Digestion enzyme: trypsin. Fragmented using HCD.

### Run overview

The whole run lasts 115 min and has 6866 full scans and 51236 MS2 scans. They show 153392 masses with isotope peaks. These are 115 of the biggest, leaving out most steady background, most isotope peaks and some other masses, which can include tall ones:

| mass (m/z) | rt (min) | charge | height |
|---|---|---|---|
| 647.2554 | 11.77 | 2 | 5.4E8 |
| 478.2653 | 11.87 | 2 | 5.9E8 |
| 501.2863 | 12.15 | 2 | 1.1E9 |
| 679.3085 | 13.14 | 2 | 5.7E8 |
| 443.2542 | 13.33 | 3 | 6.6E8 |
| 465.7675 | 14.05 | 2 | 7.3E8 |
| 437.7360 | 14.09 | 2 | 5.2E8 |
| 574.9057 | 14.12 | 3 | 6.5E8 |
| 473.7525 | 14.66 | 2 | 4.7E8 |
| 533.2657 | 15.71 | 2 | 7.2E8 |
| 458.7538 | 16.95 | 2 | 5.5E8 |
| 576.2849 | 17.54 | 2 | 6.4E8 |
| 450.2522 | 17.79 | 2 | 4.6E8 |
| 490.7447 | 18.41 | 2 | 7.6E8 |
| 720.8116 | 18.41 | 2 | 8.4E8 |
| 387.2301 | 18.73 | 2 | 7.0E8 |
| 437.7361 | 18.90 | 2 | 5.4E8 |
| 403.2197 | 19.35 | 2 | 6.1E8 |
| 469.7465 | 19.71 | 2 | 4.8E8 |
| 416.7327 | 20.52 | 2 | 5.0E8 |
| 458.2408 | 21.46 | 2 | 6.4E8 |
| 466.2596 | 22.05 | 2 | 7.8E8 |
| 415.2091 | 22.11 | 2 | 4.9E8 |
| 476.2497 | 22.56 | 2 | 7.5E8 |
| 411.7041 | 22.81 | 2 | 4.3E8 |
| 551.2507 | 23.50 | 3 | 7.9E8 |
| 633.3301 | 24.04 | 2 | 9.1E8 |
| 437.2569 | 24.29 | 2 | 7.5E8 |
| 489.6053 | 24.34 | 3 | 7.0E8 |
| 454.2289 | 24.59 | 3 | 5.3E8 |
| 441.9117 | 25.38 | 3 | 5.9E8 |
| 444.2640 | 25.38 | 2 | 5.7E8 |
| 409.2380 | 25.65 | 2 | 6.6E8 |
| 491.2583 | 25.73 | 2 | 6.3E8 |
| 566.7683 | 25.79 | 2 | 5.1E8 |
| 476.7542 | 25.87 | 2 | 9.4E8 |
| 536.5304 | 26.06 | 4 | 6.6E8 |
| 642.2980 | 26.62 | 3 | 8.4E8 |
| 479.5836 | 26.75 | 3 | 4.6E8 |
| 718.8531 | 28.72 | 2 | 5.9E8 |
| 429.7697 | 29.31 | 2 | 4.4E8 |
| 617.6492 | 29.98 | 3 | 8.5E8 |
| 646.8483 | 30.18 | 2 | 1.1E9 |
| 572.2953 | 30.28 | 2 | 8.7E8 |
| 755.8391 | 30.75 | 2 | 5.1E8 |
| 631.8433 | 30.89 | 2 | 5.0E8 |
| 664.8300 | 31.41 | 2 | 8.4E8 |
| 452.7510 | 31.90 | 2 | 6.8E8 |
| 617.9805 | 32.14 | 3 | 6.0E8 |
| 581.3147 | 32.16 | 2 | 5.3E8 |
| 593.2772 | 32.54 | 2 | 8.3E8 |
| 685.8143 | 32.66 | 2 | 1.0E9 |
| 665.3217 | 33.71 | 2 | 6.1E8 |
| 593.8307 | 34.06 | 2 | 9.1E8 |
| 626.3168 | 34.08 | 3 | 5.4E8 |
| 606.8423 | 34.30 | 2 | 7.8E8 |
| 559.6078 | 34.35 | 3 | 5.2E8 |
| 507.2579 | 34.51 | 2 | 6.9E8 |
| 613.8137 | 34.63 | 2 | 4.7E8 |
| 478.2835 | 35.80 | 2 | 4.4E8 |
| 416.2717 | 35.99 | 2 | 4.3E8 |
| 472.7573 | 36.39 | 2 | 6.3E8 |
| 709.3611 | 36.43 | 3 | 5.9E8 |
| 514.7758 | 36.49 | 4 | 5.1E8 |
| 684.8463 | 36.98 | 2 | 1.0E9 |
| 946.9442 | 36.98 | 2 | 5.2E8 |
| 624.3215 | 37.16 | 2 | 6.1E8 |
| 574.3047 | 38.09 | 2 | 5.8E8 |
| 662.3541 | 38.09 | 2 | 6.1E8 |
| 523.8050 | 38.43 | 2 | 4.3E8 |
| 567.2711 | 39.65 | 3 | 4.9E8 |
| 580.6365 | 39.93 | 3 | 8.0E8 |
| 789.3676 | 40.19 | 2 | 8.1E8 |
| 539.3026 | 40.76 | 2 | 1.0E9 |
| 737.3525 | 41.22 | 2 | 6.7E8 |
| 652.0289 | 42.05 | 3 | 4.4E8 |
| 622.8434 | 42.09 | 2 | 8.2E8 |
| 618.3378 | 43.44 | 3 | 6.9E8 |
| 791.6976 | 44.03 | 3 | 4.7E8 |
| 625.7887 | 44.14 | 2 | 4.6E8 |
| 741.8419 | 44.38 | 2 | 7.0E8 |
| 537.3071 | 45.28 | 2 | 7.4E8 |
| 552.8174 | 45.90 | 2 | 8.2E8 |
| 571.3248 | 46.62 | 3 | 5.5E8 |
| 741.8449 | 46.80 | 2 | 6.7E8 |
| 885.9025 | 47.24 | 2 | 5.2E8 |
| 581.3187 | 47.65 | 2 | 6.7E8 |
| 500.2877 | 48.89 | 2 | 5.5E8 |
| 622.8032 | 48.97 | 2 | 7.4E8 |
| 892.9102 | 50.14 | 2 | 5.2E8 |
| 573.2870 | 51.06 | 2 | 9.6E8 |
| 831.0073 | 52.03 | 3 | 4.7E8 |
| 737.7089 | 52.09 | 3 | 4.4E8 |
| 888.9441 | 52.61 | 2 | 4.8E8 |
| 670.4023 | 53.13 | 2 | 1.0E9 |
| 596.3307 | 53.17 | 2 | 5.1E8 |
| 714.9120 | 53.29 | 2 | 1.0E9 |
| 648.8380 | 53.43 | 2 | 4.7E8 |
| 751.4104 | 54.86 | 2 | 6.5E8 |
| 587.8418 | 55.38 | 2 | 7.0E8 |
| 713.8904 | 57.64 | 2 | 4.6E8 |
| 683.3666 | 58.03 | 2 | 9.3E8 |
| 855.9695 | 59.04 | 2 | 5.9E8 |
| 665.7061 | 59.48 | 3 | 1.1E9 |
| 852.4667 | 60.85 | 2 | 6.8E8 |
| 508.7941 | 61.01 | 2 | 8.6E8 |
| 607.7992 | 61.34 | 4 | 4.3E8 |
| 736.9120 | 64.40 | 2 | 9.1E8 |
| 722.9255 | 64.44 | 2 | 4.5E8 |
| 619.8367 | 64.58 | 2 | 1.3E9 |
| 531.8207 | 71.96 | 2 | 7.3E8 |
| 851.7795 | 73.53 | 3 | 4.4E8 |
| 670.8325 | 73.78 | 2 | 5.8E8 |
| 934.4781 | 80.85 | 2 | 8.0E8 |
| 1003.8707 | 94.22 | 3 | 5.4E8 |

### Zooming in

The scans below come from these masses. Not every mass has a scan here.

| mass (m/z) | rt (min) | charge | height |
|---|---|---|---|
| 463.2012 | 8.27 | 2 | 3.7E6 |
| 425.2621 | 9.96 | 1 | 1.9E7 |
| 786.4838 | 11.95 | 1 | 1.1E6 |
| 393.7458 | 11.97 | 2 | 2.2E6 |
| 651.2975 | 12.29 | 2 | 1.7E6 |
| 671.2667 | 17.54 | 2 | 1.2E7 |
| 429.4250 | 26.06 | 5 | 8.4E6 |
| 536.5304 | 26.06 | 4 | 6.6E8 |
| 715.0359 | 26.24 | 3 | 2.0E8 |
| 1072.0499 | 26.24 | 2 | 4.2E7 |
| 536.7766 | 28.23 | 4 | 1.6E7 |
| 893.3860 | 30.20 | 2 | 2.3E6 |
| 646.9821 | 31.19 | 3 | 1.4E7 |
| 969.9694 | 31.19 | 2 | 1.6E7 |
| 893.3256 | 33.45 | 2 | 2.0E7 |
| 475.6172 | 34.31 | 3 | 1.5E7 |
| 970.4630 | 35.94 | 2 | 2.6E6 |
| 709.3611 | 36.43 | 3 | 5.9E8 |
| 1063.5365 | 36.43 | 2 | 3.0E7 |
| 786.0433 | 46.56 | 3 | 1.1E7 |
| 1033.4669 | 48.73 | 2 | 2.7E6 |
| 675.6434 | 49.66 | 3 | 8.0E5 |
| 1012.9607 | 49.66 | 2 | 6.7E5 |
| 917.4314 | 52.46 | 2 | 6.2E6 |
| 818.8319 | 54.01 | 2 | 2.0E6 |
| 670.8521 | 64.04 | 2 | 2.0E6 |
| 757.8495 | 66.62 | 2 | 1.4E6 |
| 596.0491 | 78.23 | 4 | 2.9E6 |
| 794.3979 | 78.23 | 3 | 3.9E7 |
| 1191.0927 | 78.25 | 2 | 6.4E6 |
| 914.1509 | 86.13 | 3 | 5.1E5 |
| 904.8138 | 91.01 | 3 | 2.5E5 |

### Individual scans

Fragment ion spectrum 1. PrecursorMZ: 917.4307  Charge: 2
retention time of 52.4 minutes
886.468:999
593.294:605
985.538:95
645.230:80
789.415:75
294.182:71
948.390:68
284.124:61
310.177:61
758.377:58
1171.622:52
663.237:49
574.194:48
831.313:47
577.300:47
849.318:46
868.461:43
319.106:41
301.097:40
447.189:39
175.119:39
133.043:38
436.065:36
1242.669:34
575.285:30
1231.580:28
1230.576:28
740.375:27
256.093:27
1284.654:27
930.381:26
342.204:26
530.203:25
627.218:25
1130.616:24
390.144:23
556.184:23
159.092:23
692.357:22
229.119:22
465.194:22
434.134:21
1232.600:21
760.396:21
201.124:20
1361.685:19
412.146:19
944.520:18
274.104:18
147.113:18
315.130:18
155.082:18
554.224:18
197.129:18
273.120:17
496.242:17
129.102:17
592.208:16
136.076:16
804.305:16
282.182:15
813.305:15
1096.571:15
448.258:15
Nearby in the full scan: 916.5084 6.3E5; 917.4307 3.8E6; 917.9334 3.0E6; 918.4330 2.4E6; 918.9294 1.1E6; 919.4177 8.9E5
Top candidate: DGTC(+57.02)SAAWVPPVPGEYK (firm)
Ions assigned: {"886.468": "y8", "593.294": "y5", "985.538": "y9", "645.230": "b7-H2O", "789.415": "y7", "294.182": "int. VPP", "948.390": "b9", "284.124": "int. PGE", "310.177": "y2", "1171.622": "y10", "663.237": "b7", "574.194": "b6-H2O", "831.313": "b8-H2O", "577.300": "int. PPVPGE", "849.318": "b8", "868.461": "y8-H2O", "319.106": "int. GTC(+57.02)", "301.097": "int. GTC(+57.02)-H2O", "447.189": "int. PGEY", "133.043": "immonium C(cam)", "575.285": "y5-H2O", "256.093": "b3-H2O", "930.381": "b9-H2O", "390.144": "int. C(+57.02)SAA", "159.092": "immonium W", "692.357": "y6", "434.134": "b4", "274.104": "b3", "147.113": "y1", "155.082": "int. PG", "197.129": "int. VP", "496.242": "y4", "129.102": "y1-H2O", "592.208": "b6", "136.076": "immonium Y", "448.258": "int. PPVPG"}

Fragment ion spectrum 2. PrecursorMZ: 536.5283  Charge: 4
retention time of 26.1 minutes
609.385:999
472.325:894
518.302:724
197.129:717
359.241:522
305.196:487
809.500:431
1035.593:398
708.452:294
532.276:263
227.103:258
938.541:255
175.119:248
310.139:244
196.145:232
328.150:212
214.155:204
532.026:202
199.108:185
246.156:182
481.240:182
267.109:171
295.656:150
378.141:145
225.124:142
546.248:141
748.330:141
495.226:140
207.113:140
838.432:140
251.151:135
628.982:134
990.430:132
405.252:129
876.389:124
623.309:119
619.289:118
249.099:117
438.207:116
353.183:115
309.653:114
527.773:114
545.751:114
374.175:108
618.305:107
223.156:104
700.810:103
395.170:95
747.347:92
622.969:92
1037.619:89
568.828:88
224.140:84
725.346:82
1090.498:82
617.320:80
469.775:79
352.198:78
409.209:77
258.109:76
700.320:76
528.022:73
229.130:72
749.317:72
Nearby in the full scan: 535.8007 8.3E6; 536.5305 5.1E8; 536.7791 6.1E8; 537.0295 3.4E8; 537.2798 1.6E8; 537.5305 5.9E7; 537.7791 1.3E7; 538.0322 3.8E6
Top candidate: QIQEHEQNTPETVHLIAR (firm)
Ions assigned: {"609.385": "y5", "472.325": "y4", "518.302": "y9^2+", "359.241": "y3", "305.196": "y5^2+", "809.500": "y7", "1035.593": "y9", "708.452": "y6", "532.276": "p-NH3^4+", "227.103": "int. PE", "938.541": "y8", "175.119": "y1", "310.139": "int. TPE-H2O", "328.150": "int. TPE", "214.155": "a2", "532.026": "p-H2O^4+", "199.108": "int. TP", "246.156": "y2", "481.240": "b4-H2O", "267.109": "int. EH", "225.124": "b2-NH3", "546.248": "b9-H2O^2+ M+1", "748.330": "b6-NH3", "495.226": "b8-H2O^2+", "251.151": "int. HL", "990.430": "b8-NH3", "405.252": "y7^2+", "876.389": "b7-NH3", "619.289": "b5-NH3", "249.099": "int. EH-H2O", "438.207": "b7-H2O^2+", "353.183": "b3-NH3", "309.653": "b5-H2O^2+", "545.751": "b9-H2O^2+", "374.175": "b6-H2O^2+", "618.305": "b5-H2O", "223.156": "int. HL-CO", "395.170": "int. QEH", "747.347": "b6-H2O", "568.828": "y10^2+", "224.140": "b2-H2O", "1090.498": "b9-H2O", "469.775": "y8^2+", "352.198": "b3-H2O", "258.109": "int. QE", "229.130": "y2-NH3"}

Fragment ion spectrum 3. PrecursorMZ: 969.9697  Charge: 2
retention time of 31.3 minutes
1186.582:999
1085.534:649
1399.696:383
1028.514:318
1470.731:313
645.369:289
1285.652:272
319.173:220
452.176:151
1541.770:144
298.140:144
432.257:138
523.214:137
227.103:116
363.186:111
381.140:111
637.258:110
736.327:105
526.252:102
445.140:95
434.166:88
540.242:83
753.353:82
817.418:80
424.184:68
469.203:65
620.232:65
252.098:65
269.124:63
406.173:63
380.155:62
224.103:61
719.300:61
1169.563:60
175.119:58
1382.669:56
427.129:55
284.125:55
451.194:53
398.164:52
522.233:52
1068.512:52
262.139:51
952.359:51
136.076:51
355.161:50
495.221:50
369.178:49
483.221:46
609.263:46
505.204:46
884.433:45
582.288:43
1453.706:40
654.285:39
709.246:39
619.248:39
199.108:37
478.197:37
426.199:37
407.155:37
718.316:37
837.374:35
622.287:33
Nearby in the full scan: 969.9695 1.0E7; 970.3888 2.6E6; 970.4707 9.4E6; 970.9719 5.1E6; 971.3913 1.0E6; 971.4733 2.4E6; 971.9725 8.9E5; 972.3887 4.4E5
Top candidate: NGPEAANVTGPNGDNVIGSR (firm)
Ions assigned: {"1186.582": "y12", "1085.534": "y11", "1399.696": "y14", "1028.514": "y10", "1470.731": "y15", "645.369": "y6", "1285.652": "y13", "319.173": "y3", "452.176": "b5-NH3", "1541.770": "y16", "298.140": "int. PEA", "432.257": "y4", "523.214": "b6-NH3", "227.103": "int. PE", "381.140": "b4-NH3", "637.258": "b7-NH3", "736.327": "b8-NH3", "540.242": "b6", "753.353": "b8", "817.418": "y8", "469.203": "b5", "252.098": "b3-NH3", "269.124": "b3", "380.155": "b4-H2O", "1169.563": "y12-NH3", "175.119": "y1", "1382.669": "y14-NH3", "284.125": "int. GPE", "451.194": "b5-H2O", "398.164": "b4", "522.233": "b6-H2O", "1068.512": "y11-NH3", "355.161": "int. GPEA", "369.178": "int. PEAA", "483.221": "int. PEAAN", "884.433": "y18^2+", "582.288": "int. PEAANV", "1453.706": "y15-NH3", "654.285": "b7", "199.108": "int. PE-CO", "837.374": "b9-NH3"}

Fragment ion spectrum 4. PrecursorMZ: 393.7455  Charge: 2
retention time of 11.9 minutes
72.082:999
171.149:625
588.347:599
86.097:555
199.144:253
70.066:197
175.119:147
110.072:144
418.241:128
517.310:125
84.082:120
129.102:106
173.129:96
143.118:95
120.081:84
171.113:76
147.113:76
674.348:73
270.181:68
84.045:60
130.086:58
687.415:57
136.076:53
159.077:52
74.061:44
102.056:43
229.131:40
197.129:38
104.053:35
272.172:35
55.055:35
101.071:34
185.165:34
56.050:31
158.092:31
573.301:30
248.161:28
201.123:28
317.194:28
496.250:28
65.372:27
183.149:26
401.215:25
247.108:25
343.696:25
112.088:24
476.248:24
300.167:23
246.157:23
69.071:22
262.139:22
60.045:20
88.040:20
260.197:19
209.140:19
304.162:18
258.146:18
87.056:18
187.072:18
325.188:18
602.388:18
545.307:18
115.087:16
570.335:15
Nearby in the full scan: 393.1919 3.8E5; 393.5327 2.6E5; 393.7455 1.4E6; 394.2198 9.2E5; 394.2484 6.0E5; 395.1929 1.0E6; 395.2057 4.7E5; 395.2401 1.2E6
Top candidate: VVAVTAAR (firm)
Ions assigned: {"72.082": "immonium V", "171.149": "a2", "588.347": "y6", "199.144": "b2", "175.119": "y1", "418.241": "y4", "517.310": "y5", "173.129": "int. VT-CO", "143.118": "int. VA-CO", "171.113": "int. VA", "270.181": "b3", "687.415": "y7", "74.061": "immonium T", "229.131": "y2-NH3", "158.092": "y1-NH3", "201.123": "int. VT", "317.194": "y3", "401.215": "y4-NH3", "112.088": "immonium R-NH3", "300.167": "y3-NH3", "246.157": "y2", "570.335": "y6-H2O"}

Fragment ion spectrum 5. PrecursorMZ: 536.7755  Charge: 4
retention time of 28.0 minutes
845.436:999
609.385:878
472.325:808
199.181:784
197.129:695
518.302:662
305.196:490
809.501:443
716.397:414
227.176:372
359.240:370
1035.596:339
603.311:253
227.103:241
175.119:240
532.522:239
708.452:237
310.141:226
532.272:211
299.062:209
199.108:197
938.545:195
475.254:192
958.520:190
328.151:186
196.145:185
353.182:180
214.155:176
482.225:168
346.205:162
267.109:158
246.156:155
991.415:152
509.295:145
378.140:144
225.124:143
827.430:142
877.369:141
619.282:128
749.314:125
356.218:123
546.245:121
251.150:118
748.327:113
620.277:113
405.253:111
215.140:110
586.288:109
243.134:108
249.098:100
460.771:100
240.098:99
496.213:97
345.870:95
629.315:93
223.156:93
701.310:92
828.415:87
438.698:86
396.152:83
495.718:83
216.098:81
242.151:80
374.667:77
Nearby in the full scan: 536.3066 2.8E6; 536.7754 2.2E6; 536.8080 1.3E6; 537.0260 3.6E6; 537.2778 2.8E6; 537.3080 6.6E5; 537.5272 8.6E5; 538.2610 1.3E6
Against scan 2, the neutral mass is about 0.99 Da heavier. The peaks in common include that scan's y5, y5^2+, y6, y7, y7^2+, y8, y9 and y9^2+.
Top candidate: QIQ(+0.98)EHEQNTPETVHLIAR (tentative); alternatively QIQEHEQ(+0.98)NTPETVHLIAR (speculative); alternatively Q(+0.98)IQEHEQNTPETVHLIAR (speculative); alternatively QIQEHEQN(+0.98)TPETVHLIAR (speculative)
The site of the modification is ambiguous.
Ions assigned for the first candidate: {"609.385": "y5", "472.325": "y4", "199.181": "int. LI-CO", "518.302": "y9^2+", "305.196": "y5^2+", "809.501": "y7", "227.176": "int. LI", "359.240": "y3", "1035.596": "y9", "227.103": "int. PE", "175.119": "y1", "532.522": "p-NH3^4+", "708.452": "y6", "310.141": "int. TPE-H2O", "532.272": "p-H2O^4+", "199.108": "int. TP", "938.545": "y8", "328.151": "int. TPE", "353.182": "b3-H2O", "214.155": "a2", "482.225": "b4-H2O", "267.109": "int. EH", "246.156": "y2", "991.415": "b8-NH3", "509.295": "y9-H2O^2+", "378.140": "int. Q(+0.98)EH-H2O", "225.124": "b2-NH3", "877.369": "b7-NH3", "619.282": "b5-H2O", "749.314": "b6-NH3", "546.245": "b9-H2O^2+", "251.150": "int. HL", "748.327": "b6-H2O", "405.253": "y7^2+", "215.140": "int. IQ(+0.98)-CO", "243.134": "int. IQ(+0.98)", "249.098": "int. EH-H2O", "460.771": "y8-H2O^2+", "496.213": "b8-NH3^2+", "345.870": "y9^3+", "223.156": "int. HL-CO", "438.698": "b7-H2O^2+", "396.152": "int. Q(+0.98)EH", "495.718": "b8-H2O^2+", "216.098": "int. NT", "242.151": "b2", "374.667": "b6-H2O^2+"}

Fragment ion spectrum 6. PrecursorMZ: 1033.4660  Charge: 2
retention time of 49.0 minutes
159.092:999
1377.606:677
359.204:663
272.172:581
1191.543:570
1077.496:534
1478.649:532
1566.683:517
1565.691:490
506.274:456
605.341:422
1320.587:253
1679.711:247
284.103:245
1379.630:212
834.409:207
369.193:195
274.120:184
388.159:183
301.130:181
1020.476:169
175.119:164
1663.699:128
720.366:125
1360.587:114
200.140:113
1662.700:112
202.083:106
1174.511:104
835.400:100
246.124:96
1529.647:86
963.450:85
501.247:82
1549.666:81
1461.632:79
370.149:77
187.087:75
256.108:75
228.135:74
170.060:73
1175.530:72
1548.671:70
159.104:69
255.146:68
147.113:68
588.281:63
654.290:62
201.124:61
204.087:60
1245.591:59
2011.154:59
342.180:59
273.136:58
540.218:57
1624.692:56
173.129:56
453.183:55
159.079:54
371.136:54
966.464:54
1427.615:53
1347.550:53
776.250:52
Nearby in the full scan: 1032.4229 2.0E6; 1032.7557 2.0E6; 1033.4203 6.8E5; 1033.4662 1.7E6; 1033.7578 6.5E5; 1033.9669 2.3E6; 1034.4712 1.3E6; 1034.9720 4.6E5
Top candidate: LSWNSTGENGGENDVFSPR (firm)
Ions assigned: {"159.092": "immonium W", "1377.606": "y13", "359.204": "y3", "272.172": "y2", "1191.543": "y11", "1077.496": "y10", "1478.649": "y14", "1566.683": "y15 M+1", "1565.691": "y15", "506.274": "y4", "605.341": "y5", "1320.587": "y12", "834.409": "y7", "369.193": "b3-H2O", "274.120": "int. SW", "388.159": "int. SWN", "301.130": "int. WN", "1020.476": "y9", "175.119": "y1", "1663.699": "y16-NH3 M+1", "720.366": "y6", "1360.587": "y13-NH3", "1662.700": "y16-NH3", "202.083": "int. NS", "1174.511": "y11-NH3", "246.124": "int. SW-CO", "963.450": "y8", "501.247": "b4", "1549.666": "y15-NH3 M+1", "1461.632": "y14-NH3", "370.149": "int. SWN-H2O", "256.108": "int. SW-H2O", "1548.671": "y15-NH3", "255.146": "y2-NH3", "588.281": "b5", "201.124": "b2", "342.180": "y3-NH3", "273.136": "int. WN-CO", "173.129": "a2", "159.079": "int. TG"}

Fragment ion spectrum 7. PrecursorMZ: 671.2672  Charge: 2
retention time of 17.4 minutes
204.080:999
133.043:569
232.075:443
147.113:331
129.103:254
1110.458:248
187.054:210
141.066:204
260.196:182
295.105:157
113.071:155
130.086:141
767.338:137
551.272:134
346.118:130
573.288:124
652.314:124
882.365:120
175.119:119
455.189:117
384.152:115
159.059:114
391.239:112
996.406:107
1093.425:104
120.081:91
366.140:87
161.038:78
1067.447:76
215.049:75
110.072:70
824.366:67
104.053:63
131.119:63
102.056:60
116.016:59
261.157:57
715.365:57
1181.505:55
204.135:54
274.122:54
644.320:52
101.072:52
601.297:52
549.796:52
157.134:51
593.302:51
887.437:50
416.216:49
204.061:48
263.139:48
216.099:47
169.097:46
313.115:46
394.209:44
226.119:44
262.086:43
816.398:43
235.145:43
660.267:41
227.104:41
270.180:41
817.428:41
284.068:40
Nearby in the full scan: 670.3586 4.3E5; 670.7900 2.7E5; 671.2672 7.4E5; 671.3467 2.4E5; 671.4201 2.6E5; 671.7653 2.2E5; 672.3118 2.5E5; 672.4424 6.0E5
Top candidate: C(+57.02)ANNDDTC(+57.02)MLK (firm)
Ions assigned: {"204.080": "a2", "133.043": "a1", "232.075": "b2", "147.113": "y1", "129.103": "y1-H2O", "1110.458": "y9", "260.196": "y2", "130.086": "y1-NH3", "767.338": "y6", "551.272": "y4", "346.118": "b3", "652.314": "y5", "882.365": "y7", "391.239": "y3", "996.406": "y8", "1093.425": "y9-NH3", "104.053": "immonium M", "1181.505": "y10", "262.086": "int. TC(+57.02)"}

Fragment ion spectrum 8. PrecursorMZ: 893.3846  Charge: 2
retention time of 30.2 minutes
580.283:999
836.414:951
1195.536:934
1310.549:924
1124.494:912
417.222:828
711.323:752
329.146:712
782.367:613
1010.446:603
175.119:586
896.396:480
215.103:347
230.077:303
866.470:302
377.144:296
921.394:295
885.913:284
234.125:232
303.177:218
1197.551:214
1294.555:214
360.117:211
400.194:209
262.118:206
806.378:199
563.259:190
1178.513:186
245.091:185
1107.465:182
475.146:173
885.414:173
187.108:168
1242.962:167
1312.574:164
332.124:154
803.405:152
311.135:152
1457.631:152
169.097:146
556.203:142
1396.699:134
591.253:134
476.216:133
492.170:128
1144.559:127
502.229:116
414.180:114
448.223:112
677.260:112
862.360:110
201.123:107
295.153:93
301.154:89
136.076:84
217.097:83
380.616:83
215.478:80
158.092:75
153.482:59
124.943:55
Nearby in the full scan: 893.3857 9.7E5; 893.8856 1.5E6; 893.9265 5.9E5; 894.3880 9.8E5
Top candidate: VDNFDANNNAMYNQR (firm)
Ions assigned: {"580.283": "y4", "1195.536": "y10", "1310.549": "y11", "1124.494": "y9", "417.222": "y3", "711.323": "y5", "329.146": "b3", "782.367": "y6", "1010.446": "y8", "175.119": "y1", "896.396": "y7", "215.103": "b2", "230.077": "int. DN", "377.144": "int. DNF", "234.125": "int. NF-CO", "303.177": "y2", "400.194": "y3-NH3", "262.118": "int. NF", "563.259": "y4-NH3", "1178.513": "y10-NH3", "1107.465": "y9-NH3", "187.108": "a2", "311.135": "b3-H2O", "1457.631": "y12", "476.216": "b4", "492.170": "int. DNFD", "301.154": "a3", "136.076": "immonium Y", "158.092": "y1-NH3"}

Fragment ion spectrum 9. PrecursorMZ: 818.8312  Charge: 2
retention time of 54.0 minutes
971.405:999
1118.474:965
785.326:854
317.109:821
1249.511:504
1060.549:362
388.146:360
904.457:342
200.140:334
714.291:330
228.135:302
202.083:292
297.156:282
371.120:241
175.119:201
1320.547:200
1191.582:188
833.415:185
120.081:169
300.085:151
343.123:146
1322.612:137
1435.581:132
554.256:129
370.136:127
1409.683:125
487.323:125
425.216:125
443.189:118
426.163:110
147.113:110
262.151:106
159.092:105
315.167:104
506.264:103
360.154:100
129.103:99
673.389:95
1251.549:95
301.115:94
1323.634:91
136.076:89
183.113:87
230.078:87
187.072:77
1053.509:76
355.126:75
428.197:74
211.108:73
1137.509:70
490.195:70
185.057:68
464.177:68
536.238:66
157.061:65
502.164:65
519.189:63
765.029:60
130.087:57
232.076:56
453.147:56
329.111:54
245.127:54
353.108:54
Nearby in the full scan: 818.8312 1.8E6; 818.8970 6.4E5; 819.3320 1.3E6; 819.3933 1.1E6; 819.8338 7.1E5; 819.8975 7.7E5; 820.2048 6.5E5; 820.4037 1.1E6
Top candidate: SNDAMFWAC(+57.02)EYSR (firm)
Ions assigned: {"971.405": "y7", "1118.474": "y8", "785.326": "y6", "317.109": "b3", "1249.511": "y9", "388.146": "b4", "714.291": "y5", "202.083": "b2", "371.120": "b4-NH3", "175.119": "y1", "1320.547": "y10", "120.081": "immonium F", "300.085": "b3-NH3", "1435.581": "y11", "554.256": "y4", "370.136": "b4-H2O", "425.216": "y3", "262.151": "y2", "159.092": "immonium W", "360.154": "a4", "301.115": "int. NDA", "136.076": "immonium Y", "230.078": "int. ND", "187.072": "int. DA", "185.057": "b2-NH3", "502.164": "b5-NH3", "519.189": "b5", "232.076": "int. AC(+57.02)", "453.147": "int. C(+57.02)EY", "245.127": "y2-NH3"}
Probable co-eluting peptide: NLSMMGVAC(+57.02)GEGGLIK (2+, m/z 818.90): y1 147.113, b2 228.135, b3 315.167, y5 487.323, y7 673.389, y8 833.415, y9 904.457, y11 1060.549, y12 1191.582

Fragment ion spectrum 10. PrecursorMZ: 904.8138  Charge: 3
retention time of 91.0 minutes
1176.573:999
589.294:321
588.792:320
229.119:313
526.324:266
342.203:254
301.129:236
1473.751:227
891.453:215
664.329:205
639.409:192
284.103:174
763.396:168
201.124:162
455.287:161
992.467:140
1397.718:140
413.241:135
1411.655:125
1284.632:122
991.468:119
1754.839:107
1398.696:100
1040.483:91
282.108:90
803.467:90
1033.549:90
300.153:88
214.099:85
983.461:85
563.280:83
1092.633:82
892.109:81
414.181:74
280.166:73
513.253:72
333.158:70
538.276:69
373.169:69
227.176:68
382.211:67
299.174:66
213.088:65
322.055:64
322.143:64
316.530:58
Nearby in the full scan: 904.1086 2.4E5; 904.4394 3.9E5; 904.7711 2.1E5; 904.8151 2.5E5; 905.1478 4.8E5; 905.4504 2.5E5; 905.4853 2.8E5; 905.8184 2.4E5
Top candidate: DILIAILDTGVDPSLPGMQVTTTGER (good)
Ions assigned: {"1176.573": "y11", "589.294": "y11^2+ M+1", "588.792": "y11^2+", "229.119": "b2", "526.324": "b5", "342.203": "b3", "1473.751": "y14", "891.453": "y8", "664.329": "y6", "639.409": "b6", "763.396": "y7", "201.124": "a2", "455.287": "b4", "413.241": "int. AILD", "563.280": "y5", "414.181": "int. PGMQ", "513.253": "int. PGMQV", "373.169": "int. DTGV", "227.176": "int. IL", "213.088": "int. DP"}

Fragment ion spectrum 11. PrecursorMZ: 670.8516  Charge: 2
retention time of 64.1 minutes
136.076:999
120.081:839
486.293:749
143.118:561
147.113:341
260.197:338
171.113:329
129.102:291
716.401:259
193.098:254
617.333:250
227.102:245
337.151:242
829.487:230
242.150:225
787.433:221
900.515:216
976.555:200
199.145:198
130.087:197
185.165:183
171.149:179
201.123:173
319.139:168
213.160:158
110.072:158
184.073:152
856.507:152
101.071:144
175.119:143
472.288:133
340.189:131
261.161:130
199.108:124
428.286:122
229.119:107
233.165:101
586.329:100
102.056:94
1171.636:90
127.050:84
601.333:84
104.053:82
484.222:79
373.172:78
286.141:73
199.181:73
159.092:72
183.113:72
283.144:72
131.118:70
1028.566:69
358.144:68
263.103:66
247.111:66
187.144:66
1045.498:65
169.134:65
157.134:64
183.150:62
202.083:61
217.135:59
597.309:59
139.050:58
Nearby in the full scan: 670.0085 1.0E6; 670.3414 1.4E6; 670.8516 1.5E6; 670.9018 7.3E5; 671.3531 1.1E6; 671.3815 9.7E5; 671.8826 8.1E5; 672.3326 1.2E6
Top candidate: GSGYFLVMPELK (firm)
Ions assigned: {"136.076": "immonium Y", "120.081": "immonium F", "486.293": "y4", "147.113": "y1", "260.197": "y2", "129.102": "y1-H2O", "716.401": "y6", "617.333": "y5", "227.102": "int. PE", "829.487": "y7", "976.555": "y8", "130.087": "y1-NH3", "185.165": "int. LV-CO", "213.160": "int. LV", "184.073": "b3-H2O", "340.189": "int. PEL", "261.161": "int. FL", "199.108": "int. PE-CO", "233.165": "int. FL-CO", "102.056": "immonium E", "127.050": "b2-H2O", "104.053": "immonium M", "358.144": "int. MPE", "202.083": "b3"}

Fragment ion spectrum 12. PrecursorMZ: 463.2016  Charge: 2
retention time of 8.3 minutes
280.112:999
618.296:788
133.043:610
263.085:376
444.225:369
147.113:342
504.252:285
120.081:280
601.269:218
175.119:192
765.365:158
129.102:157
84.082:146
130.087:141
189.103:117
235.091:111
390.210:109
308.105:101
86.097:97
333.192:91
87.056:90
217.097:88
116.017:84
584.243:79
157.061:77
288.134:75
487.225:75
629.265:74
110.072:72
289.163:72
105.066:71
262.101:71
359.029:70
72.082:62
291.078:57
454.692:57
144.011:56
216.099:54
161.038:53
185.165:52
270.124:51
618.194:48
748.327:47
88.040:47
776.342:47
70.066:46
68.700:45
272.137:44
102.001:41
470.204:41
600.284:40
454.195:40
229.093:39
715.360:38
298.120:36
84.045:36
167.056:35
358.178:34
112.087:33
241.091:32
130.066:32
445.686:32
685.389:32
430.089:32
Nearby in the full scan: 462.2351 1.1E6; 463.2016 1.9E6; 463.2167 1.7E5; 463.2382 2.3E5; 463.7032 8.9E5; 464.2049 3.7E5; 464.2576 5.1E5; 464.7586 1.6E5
Top candidate: C(+57.02)FNNTNR (firm)
Ions assigned: {"280.112": "a2", "618.296": "y5", "133.043": "a1", "504.252": "y4", "120.081": "immonium F", "601.269": "y5-NH3", "175.119": "y1", "765.365": "y6", "390.210": "y3", "308.105": "b2", "87.056": "immonium N", "487.225": "y4-NH3", "289.163": "y2", "454.692": "p-NH3^2+", "216.099": "int. NT", "272.137": "y2-NH3", "600.284": "y5-H2O", "454.195": "p-H2O^2+", "229.093": "int. NN", "112.087": "immonium R-NH3"}

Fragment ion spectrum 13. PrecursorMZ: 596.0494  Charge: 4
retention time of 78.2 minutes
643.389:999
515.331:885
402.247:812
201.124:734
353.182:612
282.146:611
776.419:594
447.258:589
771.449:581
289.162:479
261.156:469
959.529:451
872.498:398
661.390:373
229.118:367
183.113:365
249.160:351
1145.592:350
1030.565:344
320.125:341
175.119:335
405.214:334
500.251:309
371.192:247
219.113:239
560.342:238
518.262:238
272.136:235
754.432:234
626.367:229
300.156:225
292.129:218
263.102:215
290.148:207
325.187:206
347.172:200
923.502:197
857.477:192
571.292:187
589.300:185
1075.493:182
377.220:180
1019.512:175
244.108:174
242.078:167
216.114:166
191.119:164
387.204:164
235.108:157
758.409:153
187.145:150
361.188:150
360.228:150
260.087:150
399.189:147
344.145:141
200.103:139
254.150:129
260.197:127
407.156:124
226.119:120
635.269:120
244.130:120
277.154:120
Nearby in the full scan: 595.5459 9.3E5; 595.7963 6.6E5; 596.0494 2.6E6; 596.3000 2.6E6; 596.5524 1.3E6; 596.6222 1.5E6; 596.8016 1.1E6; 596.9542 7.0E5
Top candidate: EVAAFAQFGSDLDASTQQLLNR (firm)
Ions assigned: {"643.389": "y5", "515.331": "y4", "402.247": "y3", "201.124": "a2", "353.182": "b4-H2O", "282.146": "b3-H2O", "771.449": "y6", "289.162": "y2", "959.529": "y8", "872.498": "y7", "229.118": "b2", "1145.592": "y10", "1030.565": "y9", "175.119": "y1", "500.251": "b5-H2O", "371.192": "b4", "219.113": "int. AF", "518.262": "b5", "272.136": "y2-NH3", "626.367": "y5-NH3", "300.156": "b3", "292.129": "int. FGS", "290.148": "int. AAF", "347.172": "int. FAQ", "571.292": "b6-H2O", "589.300": "b6", "242.078": "int. GSD-H2O", "191.119": "int. AF-CO", "361.188": "int. AAFA", "260.087": "int. GSD", "344.145": "int. DLD", "200.103": "int. AQ", "407.156": "int. FGSD"}

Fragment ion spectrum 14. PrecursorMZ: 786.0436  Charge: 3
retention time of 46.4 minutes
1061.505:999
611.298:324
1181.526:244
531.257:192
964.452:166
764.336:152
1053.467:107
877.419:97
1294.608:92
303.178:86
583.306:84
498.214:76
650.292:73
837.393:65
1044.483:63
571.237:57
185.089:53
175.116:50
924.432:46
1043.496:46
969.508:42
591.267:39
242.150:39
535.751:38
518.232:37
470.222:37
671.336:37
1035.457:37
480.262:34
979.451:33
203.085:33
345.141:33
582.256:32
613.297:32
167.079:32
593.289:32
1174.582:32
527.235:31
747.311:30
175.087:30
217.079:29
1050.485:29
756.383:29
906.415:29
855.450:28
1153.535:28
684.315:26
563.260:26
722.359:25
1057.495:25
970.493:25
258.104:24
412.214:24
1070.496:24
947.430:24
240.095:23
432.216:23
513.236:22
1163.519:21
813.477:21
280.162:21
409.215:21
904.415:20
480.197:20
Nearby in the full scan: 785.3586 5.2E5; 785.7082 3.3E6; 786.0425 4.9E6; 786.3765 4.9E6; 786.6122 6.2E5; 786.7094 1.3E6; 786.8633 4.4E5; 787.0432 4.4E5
Top candidate: unassigned

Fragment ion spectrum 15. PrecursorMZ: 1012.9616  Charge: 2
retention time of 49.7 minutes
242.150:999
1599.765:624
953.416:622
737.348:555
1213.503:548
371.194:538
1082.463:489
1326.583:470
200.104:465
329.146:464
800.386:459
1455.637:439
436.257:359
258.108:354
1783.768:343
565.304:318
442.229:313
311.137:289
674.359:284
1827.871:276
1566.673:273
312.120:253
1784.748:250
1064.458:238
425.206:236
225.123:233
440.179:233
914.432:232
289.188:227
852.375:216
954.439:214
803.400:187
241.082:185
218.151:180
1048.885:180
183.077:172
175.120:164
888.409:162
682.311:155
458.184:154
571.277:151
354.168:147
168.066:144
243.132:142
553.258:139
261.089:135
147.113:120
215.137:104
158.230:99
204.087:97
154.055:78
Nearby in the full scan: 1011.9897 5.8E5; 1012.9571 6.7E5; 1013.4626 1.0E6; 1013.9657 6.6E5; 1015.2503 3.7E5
Top candidate: LQEAQELMETDGDEFAAK (firm)
Ions assigned: {"242.150": "b2", "953.416": "y9", "737.348": "y7", "1213.503": "y11", "371.194": "b3", "1082.463": "y10", "1326.583": "y12", "200.104": "int. AQ", "329.146": "int. QEA", "1455.637": "y13", "436.257": "y4", "258.108": "int. QE", "1783.768": "y16", "565.304": "y5", "442.229": "b4", "311.137": "int. QEA-H2O", "1566.673": "y14-NH3", "1064.458": "y10-H2O", "425.206": "b4-NH3", "225.123": "b2-NH3", "289.188": "y3", "852.375": "y8", "218.151": "y2", "682.311": "b6-NH3", "354.168": "b3-NH3", "553.258": "b5-NH3", "261.089": "int. ME", "147.113": "y1"}

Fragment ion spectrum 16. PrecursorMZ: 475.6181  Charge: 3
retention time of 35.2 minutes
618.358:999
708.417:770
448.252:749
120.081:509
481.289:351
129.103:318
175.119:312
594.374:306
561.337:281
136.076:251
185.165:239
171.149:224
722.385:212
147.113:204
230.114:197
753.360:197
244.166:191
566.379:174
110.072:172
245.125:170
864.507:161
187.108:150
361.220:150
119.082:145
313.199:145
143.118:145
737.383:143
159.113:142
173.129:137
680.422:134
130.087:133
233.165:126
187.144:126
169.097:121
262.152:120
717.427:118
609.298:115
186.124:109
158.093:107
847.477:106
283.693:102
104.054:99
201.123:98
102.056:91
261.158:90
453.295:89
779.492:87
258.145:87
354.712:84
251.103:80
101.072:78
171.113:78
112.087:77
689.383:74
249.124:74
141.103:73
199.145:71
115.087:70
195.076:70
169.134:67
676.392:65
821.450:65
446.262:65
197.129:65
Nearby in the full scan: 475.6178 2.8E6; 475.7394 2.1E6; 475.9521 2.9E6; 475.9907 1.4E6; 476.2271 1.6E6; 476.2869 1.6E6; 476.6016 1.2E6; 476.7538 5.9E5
Top candidate: GVRPAINVGLSVSR (firm)
Ions assigned: {"618.358": "y6", "708.417": "b7", "448.252": "y4", "481.289": "b5", "129.103": "a2", "175.119": "y1", "594.374": "b6", "561.337": "y5", "566.379": "a6", "245.125": "y2-NH3", "864.507": "b9", "187.108": "int. SV", "361.220": "y3", "313.199": "b3", "143.118": "int. GL-CO", "159.113": "int. SV-CO", "173.129": "int. LS-CO", "680.422": "a7", "169.097": "int. PA", "262.152": "y2", "717.427": "y7", "158.093": "y1-NH3", "847.477": "b9-NH3", "201.123": "int. LS", "453.295": "a5", "258.145": "int. GLS", "354.712": "b7^2+", "171.113": "int. GL", "112.087": "immonium R-NH3", "141.103": "int. PA-CO"}

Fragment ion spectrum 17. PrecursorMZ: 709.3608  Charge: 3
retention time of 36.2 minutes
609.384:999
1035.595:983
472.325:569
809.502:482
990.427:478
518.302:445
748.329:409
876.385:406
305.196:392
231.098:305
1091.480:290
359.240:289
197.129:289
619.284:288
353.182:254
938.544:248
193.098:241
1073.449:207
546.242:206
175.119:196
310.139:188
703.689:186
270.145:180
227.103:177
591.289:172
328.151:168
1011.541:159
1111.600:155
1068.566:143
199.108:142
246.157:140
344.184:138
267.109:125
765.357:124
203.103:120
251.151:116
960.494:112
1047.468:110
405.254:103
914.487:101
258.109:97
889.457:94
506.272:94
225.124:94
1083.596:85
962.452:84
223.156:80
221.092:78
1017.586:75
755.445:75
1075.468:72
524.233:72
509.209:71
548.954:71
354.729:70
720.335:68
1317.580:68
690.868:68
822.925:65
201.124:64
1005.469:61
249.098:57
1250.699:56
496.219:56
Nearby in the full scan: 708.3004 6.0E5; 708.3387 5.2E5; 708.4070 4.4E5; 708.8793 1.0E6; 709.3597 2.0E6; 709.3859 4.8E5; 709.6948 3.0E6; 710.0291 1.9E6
Compared with scan 2, the neutral mass is about 17.02 Da lighter. Shared peaks include that scan's y4, y5, y5^2+, y7, y7^2+, y8, y9 and y9^2+.
Top candidate: (-17.03)-QIQEHEQNTPETVHLIAR (firm)
Ions assigned: {"609.384": "y5", "1035.595": "y9", "472.325": "y4", "809.502": "y7", "990.427": "b8", "518.302": "y9^2+", "748.329": "b6", "876.385": "b7", "305.196": "y5^2+", "231.098": "int. ET", "1091.480": "b9", "359.240": "y3", "197.129": "a2", "619.284": "b5", "353.182": "b3", "938.544": "y8", "546.242": "b9^2+", "175.119": "y1", "310.139": "int. TPE-H2O", "703.689": "p-NH3^3+", "227.103": "int. PE", "591.289": "a5", "328.151": "int. TPE", "199.108": "int. TP", "246.157": "y2", "267.109": "int. EH", "203.103": "int. ET-CO", "251.151": "int. HL", "405.254": "y7^2+", "258.109": "int. QE", "225.124": "b2", "223.156": "int. HL-CO", "1017.586": "y9-H2O", "509.209": "int. HEQN", "354.729": "y6^2+", "720.335": "a6", "1317.580": "b11", "822.925": "y14^2+", "201.124": "int. TV", "249.098": "int. EH-H2O"}

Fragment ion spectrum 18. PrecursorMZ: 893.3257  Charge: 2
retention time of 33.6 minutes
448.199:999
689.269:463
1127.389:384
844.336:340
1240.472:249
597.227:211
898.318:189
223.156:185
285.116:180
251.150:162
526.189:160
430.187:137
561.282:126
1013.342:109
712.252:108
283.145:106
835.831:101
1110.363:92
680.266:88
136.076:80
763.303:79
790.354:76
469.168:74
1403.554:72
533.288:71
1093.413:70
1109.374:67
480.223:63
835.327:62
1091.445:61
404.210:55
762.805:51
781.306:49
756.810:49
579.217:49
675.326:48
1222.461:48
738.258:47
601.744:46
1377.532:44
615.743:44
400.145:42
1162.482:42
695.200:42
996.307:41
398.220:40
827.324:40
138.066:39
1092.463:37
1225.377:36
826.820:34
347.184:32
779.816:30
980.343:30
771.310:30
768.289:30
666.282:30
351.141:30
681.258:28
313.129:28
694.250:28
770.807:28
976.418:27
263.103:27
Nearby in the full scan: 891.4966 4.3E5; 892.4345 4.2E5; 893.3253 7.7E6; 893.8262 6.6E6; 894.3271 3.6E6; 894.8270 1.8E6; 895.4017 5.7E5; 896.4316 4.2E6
Top candidate: unknown

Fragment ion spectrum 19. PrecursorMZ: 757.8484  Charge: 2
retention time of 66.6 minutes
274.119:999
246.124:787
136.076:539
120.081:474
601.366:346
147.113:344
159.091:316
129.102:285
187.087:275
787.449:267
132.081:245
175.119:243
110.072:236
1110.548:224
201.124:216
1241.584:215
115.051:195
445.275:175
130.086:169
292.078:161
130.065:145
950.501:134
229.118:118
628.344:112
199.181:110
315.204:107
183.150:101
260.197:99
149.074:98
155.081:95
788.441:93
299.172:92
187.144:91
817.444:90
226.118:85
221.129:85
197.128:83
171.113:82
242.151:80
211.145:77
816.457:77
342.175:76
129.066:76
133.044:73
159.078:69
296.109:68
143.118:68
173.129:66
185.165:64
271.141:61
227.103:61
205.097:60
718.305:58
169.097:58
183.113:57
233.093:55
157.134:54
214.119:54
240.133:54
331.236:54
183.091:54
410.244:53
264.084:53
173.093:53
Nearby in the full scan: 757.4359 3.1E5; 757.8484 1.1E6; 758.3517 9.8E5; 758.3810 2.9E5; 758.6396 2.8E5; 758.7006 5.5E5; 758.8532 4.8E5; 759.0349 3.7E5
Top candidate: SWMC(+57.02)YWGVNALK (firm)
Ions assigned: {"274.119": "b2", "246.124": "a2", "136.076": "immonium Y", "601.366": "y6", "147.113": "y1", "159.091": "immonium W", "129.102": "y1-H2O", "787.449": "y7", "1110.548": "y9", "1241.584": "y10", "445.275": "y4", "130.086": "y1-NH3", "292.078": "int. MC(+57.02)", "950.501": "y8", "260.197": "y2", "299.172": "int. NAL", "342.175": "int. GVNA", "133.044": "immonium C(cam)", "271.141": "int. GVN", "214.119": "int. VN", "331.236": "y3", "264.084": "int. MC(+57.02)-CO"}

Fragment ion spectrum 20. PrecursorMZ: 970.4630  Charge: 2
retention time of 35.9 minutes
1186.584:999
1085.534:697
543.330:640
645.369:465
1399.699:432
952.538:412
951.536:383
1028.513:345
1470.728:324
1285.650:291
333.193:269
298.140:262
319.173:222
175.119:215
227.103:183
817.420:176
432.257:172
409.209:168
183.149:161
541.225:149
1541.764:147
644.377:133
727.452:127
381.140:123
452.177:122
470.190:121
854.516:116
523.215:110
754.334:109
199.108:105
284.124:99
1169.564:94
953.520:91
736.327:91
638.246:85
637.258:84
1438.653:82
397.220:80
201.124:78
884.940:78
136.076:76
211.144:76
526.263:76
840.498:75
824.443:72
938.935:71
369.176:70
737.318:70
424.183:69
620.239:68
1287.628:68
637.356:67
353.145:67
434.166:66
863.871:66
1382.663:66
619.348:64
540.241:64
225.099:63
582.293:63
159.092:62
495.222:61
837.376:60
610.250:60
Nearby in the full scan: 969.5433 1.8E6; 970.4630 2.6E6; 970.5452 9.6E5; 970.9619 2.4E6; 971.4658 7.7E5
Compared with scan 3, this peptide measures about 0.99 Da heavier. The peaks in common include scan 3's y8, y10, y11, y12, y13, y14, y15 and y16. Moved by the same mass: that scan's b5 to 470.190, b6 to 541.225, b8 to 754.334.
Top candidate: N(+0.98)GPEAANVTGPNGDNVIGSR (firm)
Ions assigned: {"1186.584": "y12", "1085.534": "y11", "645.369": "y6", "1399.699": "y14", "1028.513": "y10", "1470.728": "y15", "1285.650": "y13", "298.140": "int. PEA", "319.173": "y3", "175.119": "y1", "227.103": "int. PE", "817.420": "y8", "432.257": "y4", "541.225": "b6", "1541.764": "y16", "381.140": "b4-H2O", "452.177": "b5-H2O", "470.190": "b5", "523.215": "b6-H2O", "754.334": "b8", "199.108": "int. PE-CO", "284.124": "int. GPE", "1169.564": "y12-NH3", "736.327": "b8-H2O", "638.246": "b7-NH3", "637.258": "b7-H2O", "201.124": "int. VT", "369.176": "int. PEAA", "1382.663": "y14-NH3", "837.376": "b9-H2O"}

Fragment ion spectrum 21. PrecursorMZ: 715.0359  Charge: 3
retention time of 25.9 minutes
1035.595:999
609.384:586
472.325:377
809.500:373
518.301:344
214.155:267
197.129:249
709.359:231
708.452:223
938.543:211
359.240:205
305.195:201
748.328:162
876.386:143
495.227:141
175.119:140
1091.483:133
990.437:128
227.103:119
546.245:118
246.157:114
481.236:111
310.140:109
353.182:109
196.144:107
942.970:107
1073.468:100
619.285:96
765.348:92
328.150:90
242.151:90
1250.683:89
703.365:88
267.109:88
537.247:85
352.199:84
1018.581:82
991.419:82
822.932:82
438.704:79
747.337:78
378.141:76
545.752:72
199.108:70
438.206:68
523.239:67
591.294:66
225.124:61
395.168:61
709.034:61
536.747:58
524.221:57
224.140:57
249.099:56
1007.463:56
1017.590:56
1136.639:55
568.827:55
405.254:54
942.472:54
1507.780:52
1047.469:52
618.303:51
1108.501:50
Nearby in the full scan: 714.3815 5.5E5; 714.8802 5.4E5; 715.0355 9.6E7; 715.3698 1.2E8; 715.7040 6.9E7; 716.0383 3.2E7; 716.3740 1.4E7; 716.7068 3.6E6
The same neutral mass as scan 2, at another charge and at about the same time. Shared peaks include that scan's y5^2+, y6, y7, y7^2+, y8, y9, y9^2+ and y10^2+.
Top candidate: QIQEHEQNTPETVHLIAR (firm)
Ions assigned: {"1035.595": "y9", "609.384": "y5", "472.325": "y4", "809.500": "y7", "518.301": "y9^2+", "214.155": "a2", "709.359": "p-NH3^3+", "708.452": "y6", "938.543": "y8", "359.240": "y3", "305.195": "y5^2+", "748.328": "b6-NH3", "876.386": "b7-NH3", "495.227": "b8-H2O^2+", "175.119": "y1", "1091.483": "b9-NH3", "990.437": "b8-NH3", "227.103": "int. PE", "546.245": "b9-NH3^2+", "246.157": "y2", "481.236": "b4-H2O", "310.140": "int. TPE-H2O", "353.182": "b3-NH3", "942.970": "y16-NH3^2+", "619.285": "b5-NH3", "765.348": "b6", "328.150": "int. TPE", "242.151": "b2", "1250.683": "y11", "267.109": "int. EH", "352.199": "b3-H2O", "1018.581": "y9-NH3", "822.932": "y14^2+", "747.337": "b6-H2O", "545.752": "b9-H2O^2+", "199.108": "int. TP", "438.206": "b7-H2O^2+", "225.124": "b2-NH3", "395.168": "int. QEH", "709.034": "p-H2O^3+", "224.140": "b2-H2O", "249.099": "int. EH-H2O", "1007.463": "b8", "1017.590": "y9-H2O", "1136.639": "y10", "568.827": "y10^2+", "405.254": "y7^2+", "942.472": "y16-H2O^2+", "1507.780": "y13", "618.303": "b5-H2O", "1108.501": "b9"}

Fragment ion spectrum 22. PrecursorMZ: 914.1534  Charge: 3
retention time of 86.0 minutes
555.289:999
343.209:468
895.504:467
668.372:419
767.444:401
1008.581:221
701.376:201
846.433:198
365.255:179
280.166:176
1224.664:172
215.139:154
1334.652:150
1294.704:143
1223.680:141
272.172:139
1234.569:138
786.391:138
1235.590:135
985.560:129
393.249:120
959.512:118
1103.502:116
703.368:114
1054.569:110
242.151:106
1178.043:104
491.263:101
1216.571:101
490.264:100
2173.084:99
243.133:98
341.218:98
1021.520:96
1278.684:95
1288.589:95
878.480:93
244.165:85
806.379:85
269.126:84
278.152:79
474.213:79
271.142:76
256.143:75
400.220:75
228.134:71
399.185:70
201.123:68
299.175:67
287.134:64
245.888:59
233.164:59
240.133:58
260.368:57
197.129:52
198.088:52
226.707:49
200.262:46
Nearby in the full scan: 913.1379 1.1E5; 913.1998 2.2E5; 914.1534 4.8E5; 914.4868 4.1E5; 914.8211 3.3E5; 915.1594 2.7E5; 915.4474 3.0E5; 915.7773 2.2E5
Top candidate: IEGGSYGPWSSLVIANTLQVLPDAPR (good)
Ions assigned: {"555.289": "y5", "343.209": "y3", "895.504": "y8", "668.372": "y6", "767.444": "y7", "1008.581": "y9", "215.139": "a2", "1294.704": "y12", "1223.680": "y11", "272.172": "y2", "1234.569": "b12", "242.151": "int. LQ", "1216.571": "b12-H2O", "243.133": "b2", "341.218": "int. LQV", "878.480": "y8-NH3", "269.126": "int. ANT-H2O", "278.152": "y5^2+", "400.220": "int. IANT", "228.134": "int. QV", "201.123": "int. SL", "287.134": "int. ANT"}

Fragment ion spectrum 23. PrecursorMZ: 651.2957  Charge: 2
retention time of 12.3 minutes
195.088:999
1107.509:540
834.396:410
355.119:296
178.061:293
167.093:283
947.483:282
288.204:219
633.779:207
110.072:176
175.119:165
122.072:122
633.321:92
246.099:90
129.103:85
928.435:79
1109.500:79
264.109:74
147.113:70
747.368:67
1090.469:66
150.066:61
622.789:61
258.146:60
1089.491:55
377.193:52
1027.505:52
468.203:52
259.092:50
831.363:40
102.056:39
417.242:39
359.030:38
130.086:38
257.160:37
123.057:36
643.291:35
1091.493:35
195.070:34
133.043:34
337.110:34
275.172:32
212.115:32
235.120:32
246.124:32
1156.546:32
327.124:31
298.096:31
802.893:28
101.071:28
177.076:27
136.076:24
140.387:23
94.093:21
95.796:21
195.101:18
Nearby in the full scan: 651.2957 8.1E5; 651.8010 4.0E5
Top candidate: GHC(+57.02)LSNSEEIR (good)
Ions assigned: {"195.088": "b2", "1107.509": "y9", "834.396": "y7", "355.119": "b3", "167.093": "a2", "947.483": "y8", "288.204": "y2", "110.072": "immonium H", "175.119": "y1", "633.321": "y5", "747.368": "y6", "622.789": "y10^2+", "1089.491": "y9-H2O", "468.203": "b4", "259.092": "int. EE", "102.056": "immonium E", "417.242": "y3", "133.043": "immonium C(cam)", "337.110": "b3-H2O", "327.124": "a3", "298.096": "int. HC(+57.02)", "177.076": "b2-H2O"}

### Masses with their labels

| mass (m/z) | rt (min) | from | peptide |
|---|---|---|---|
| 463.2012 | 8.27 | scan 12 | C(+57.02)FNNTNR |
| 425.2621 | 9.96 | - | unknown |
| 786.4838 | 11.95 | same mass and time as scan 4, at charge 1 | VVAVTAAR |
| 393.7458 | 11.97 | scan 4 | VVAVTAAR |
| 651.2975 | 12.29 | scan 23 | GHC(+57.02)LSNSEEIR |
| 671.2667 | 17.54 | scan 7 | C(+57.02)ANNDDTC(+57.02)MLK |
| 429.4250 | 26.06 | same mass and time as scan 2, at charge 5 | QIQEHEQNTPETVHLIAR |
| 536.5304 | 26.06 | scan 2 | QIQEHEQNTPETVHLIAR |
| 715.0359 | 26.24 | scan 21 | QIQEHEQNTPETVHLIAR |
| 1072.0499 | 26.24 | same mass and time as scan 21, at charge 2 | QIQEHEQNTPETVHLIAR |
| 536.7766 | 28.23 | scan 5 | QIQ(+0.98)EHEQNTPETVHLIAR (site uncertain) |
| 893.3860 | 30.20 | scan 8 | VDNFDANNNAMYNQR |
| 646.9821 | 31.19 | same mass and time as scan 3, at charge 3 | NGPEAANVTGPNGDNVIGSR |
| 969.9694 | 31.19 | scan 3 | NGPEAANVTGPNGDNVIGSR |
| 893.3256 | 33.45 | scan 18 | unknown |
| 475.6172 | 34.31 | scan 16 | GVRPAINVGLSVSR |
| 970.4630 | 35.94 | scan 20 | N(+0.98)GPEAANVTGPNGDNVIGSR |
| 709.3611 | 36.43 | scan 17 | (-17.03)-QIQEHEQNTPETVHLIAR |
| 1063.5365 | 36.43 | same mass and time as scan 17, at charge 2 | (-17.03)-QIQEHEQNTPETVHLIAR |
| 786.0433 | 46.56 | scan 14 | unknown |
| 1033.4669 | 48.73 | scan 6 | LSWNSTGENGGENDVFSPR |
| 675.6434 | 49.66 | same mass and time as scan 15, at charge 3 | LQEAQELMETDGDEFAAK |
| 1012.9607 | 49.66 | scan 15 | LQEAQELMETDGDEFAAK |
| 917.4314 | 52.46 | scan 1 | DGTC(+57.02)SAAWVPPVPGEYK |
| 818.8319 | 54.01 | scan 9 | SNDAMFWAC(+57.02)EYSR |
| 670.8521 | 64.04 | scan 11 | GSGYFLVMPELK |
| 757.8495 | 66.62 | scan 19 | SWMC(+57.02)YWGVNALK |
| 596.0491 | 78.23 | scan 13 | EVAAFAQFGSDLDASTQQLLNR |
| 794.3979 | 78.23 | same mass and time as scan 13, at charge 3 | EVAAFAQFGSDLDASTQQLLNR |
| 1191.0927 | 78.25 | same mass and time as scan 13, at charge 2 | EVAAFAQFGSDLDASTQQLLNR |
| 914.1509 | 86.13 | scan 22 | IEGGSYGPWSSLVIANTLQVLPDAPR |
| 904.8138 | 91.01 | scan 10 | DILIAILDTGVDPSLPGMQVTTTGER |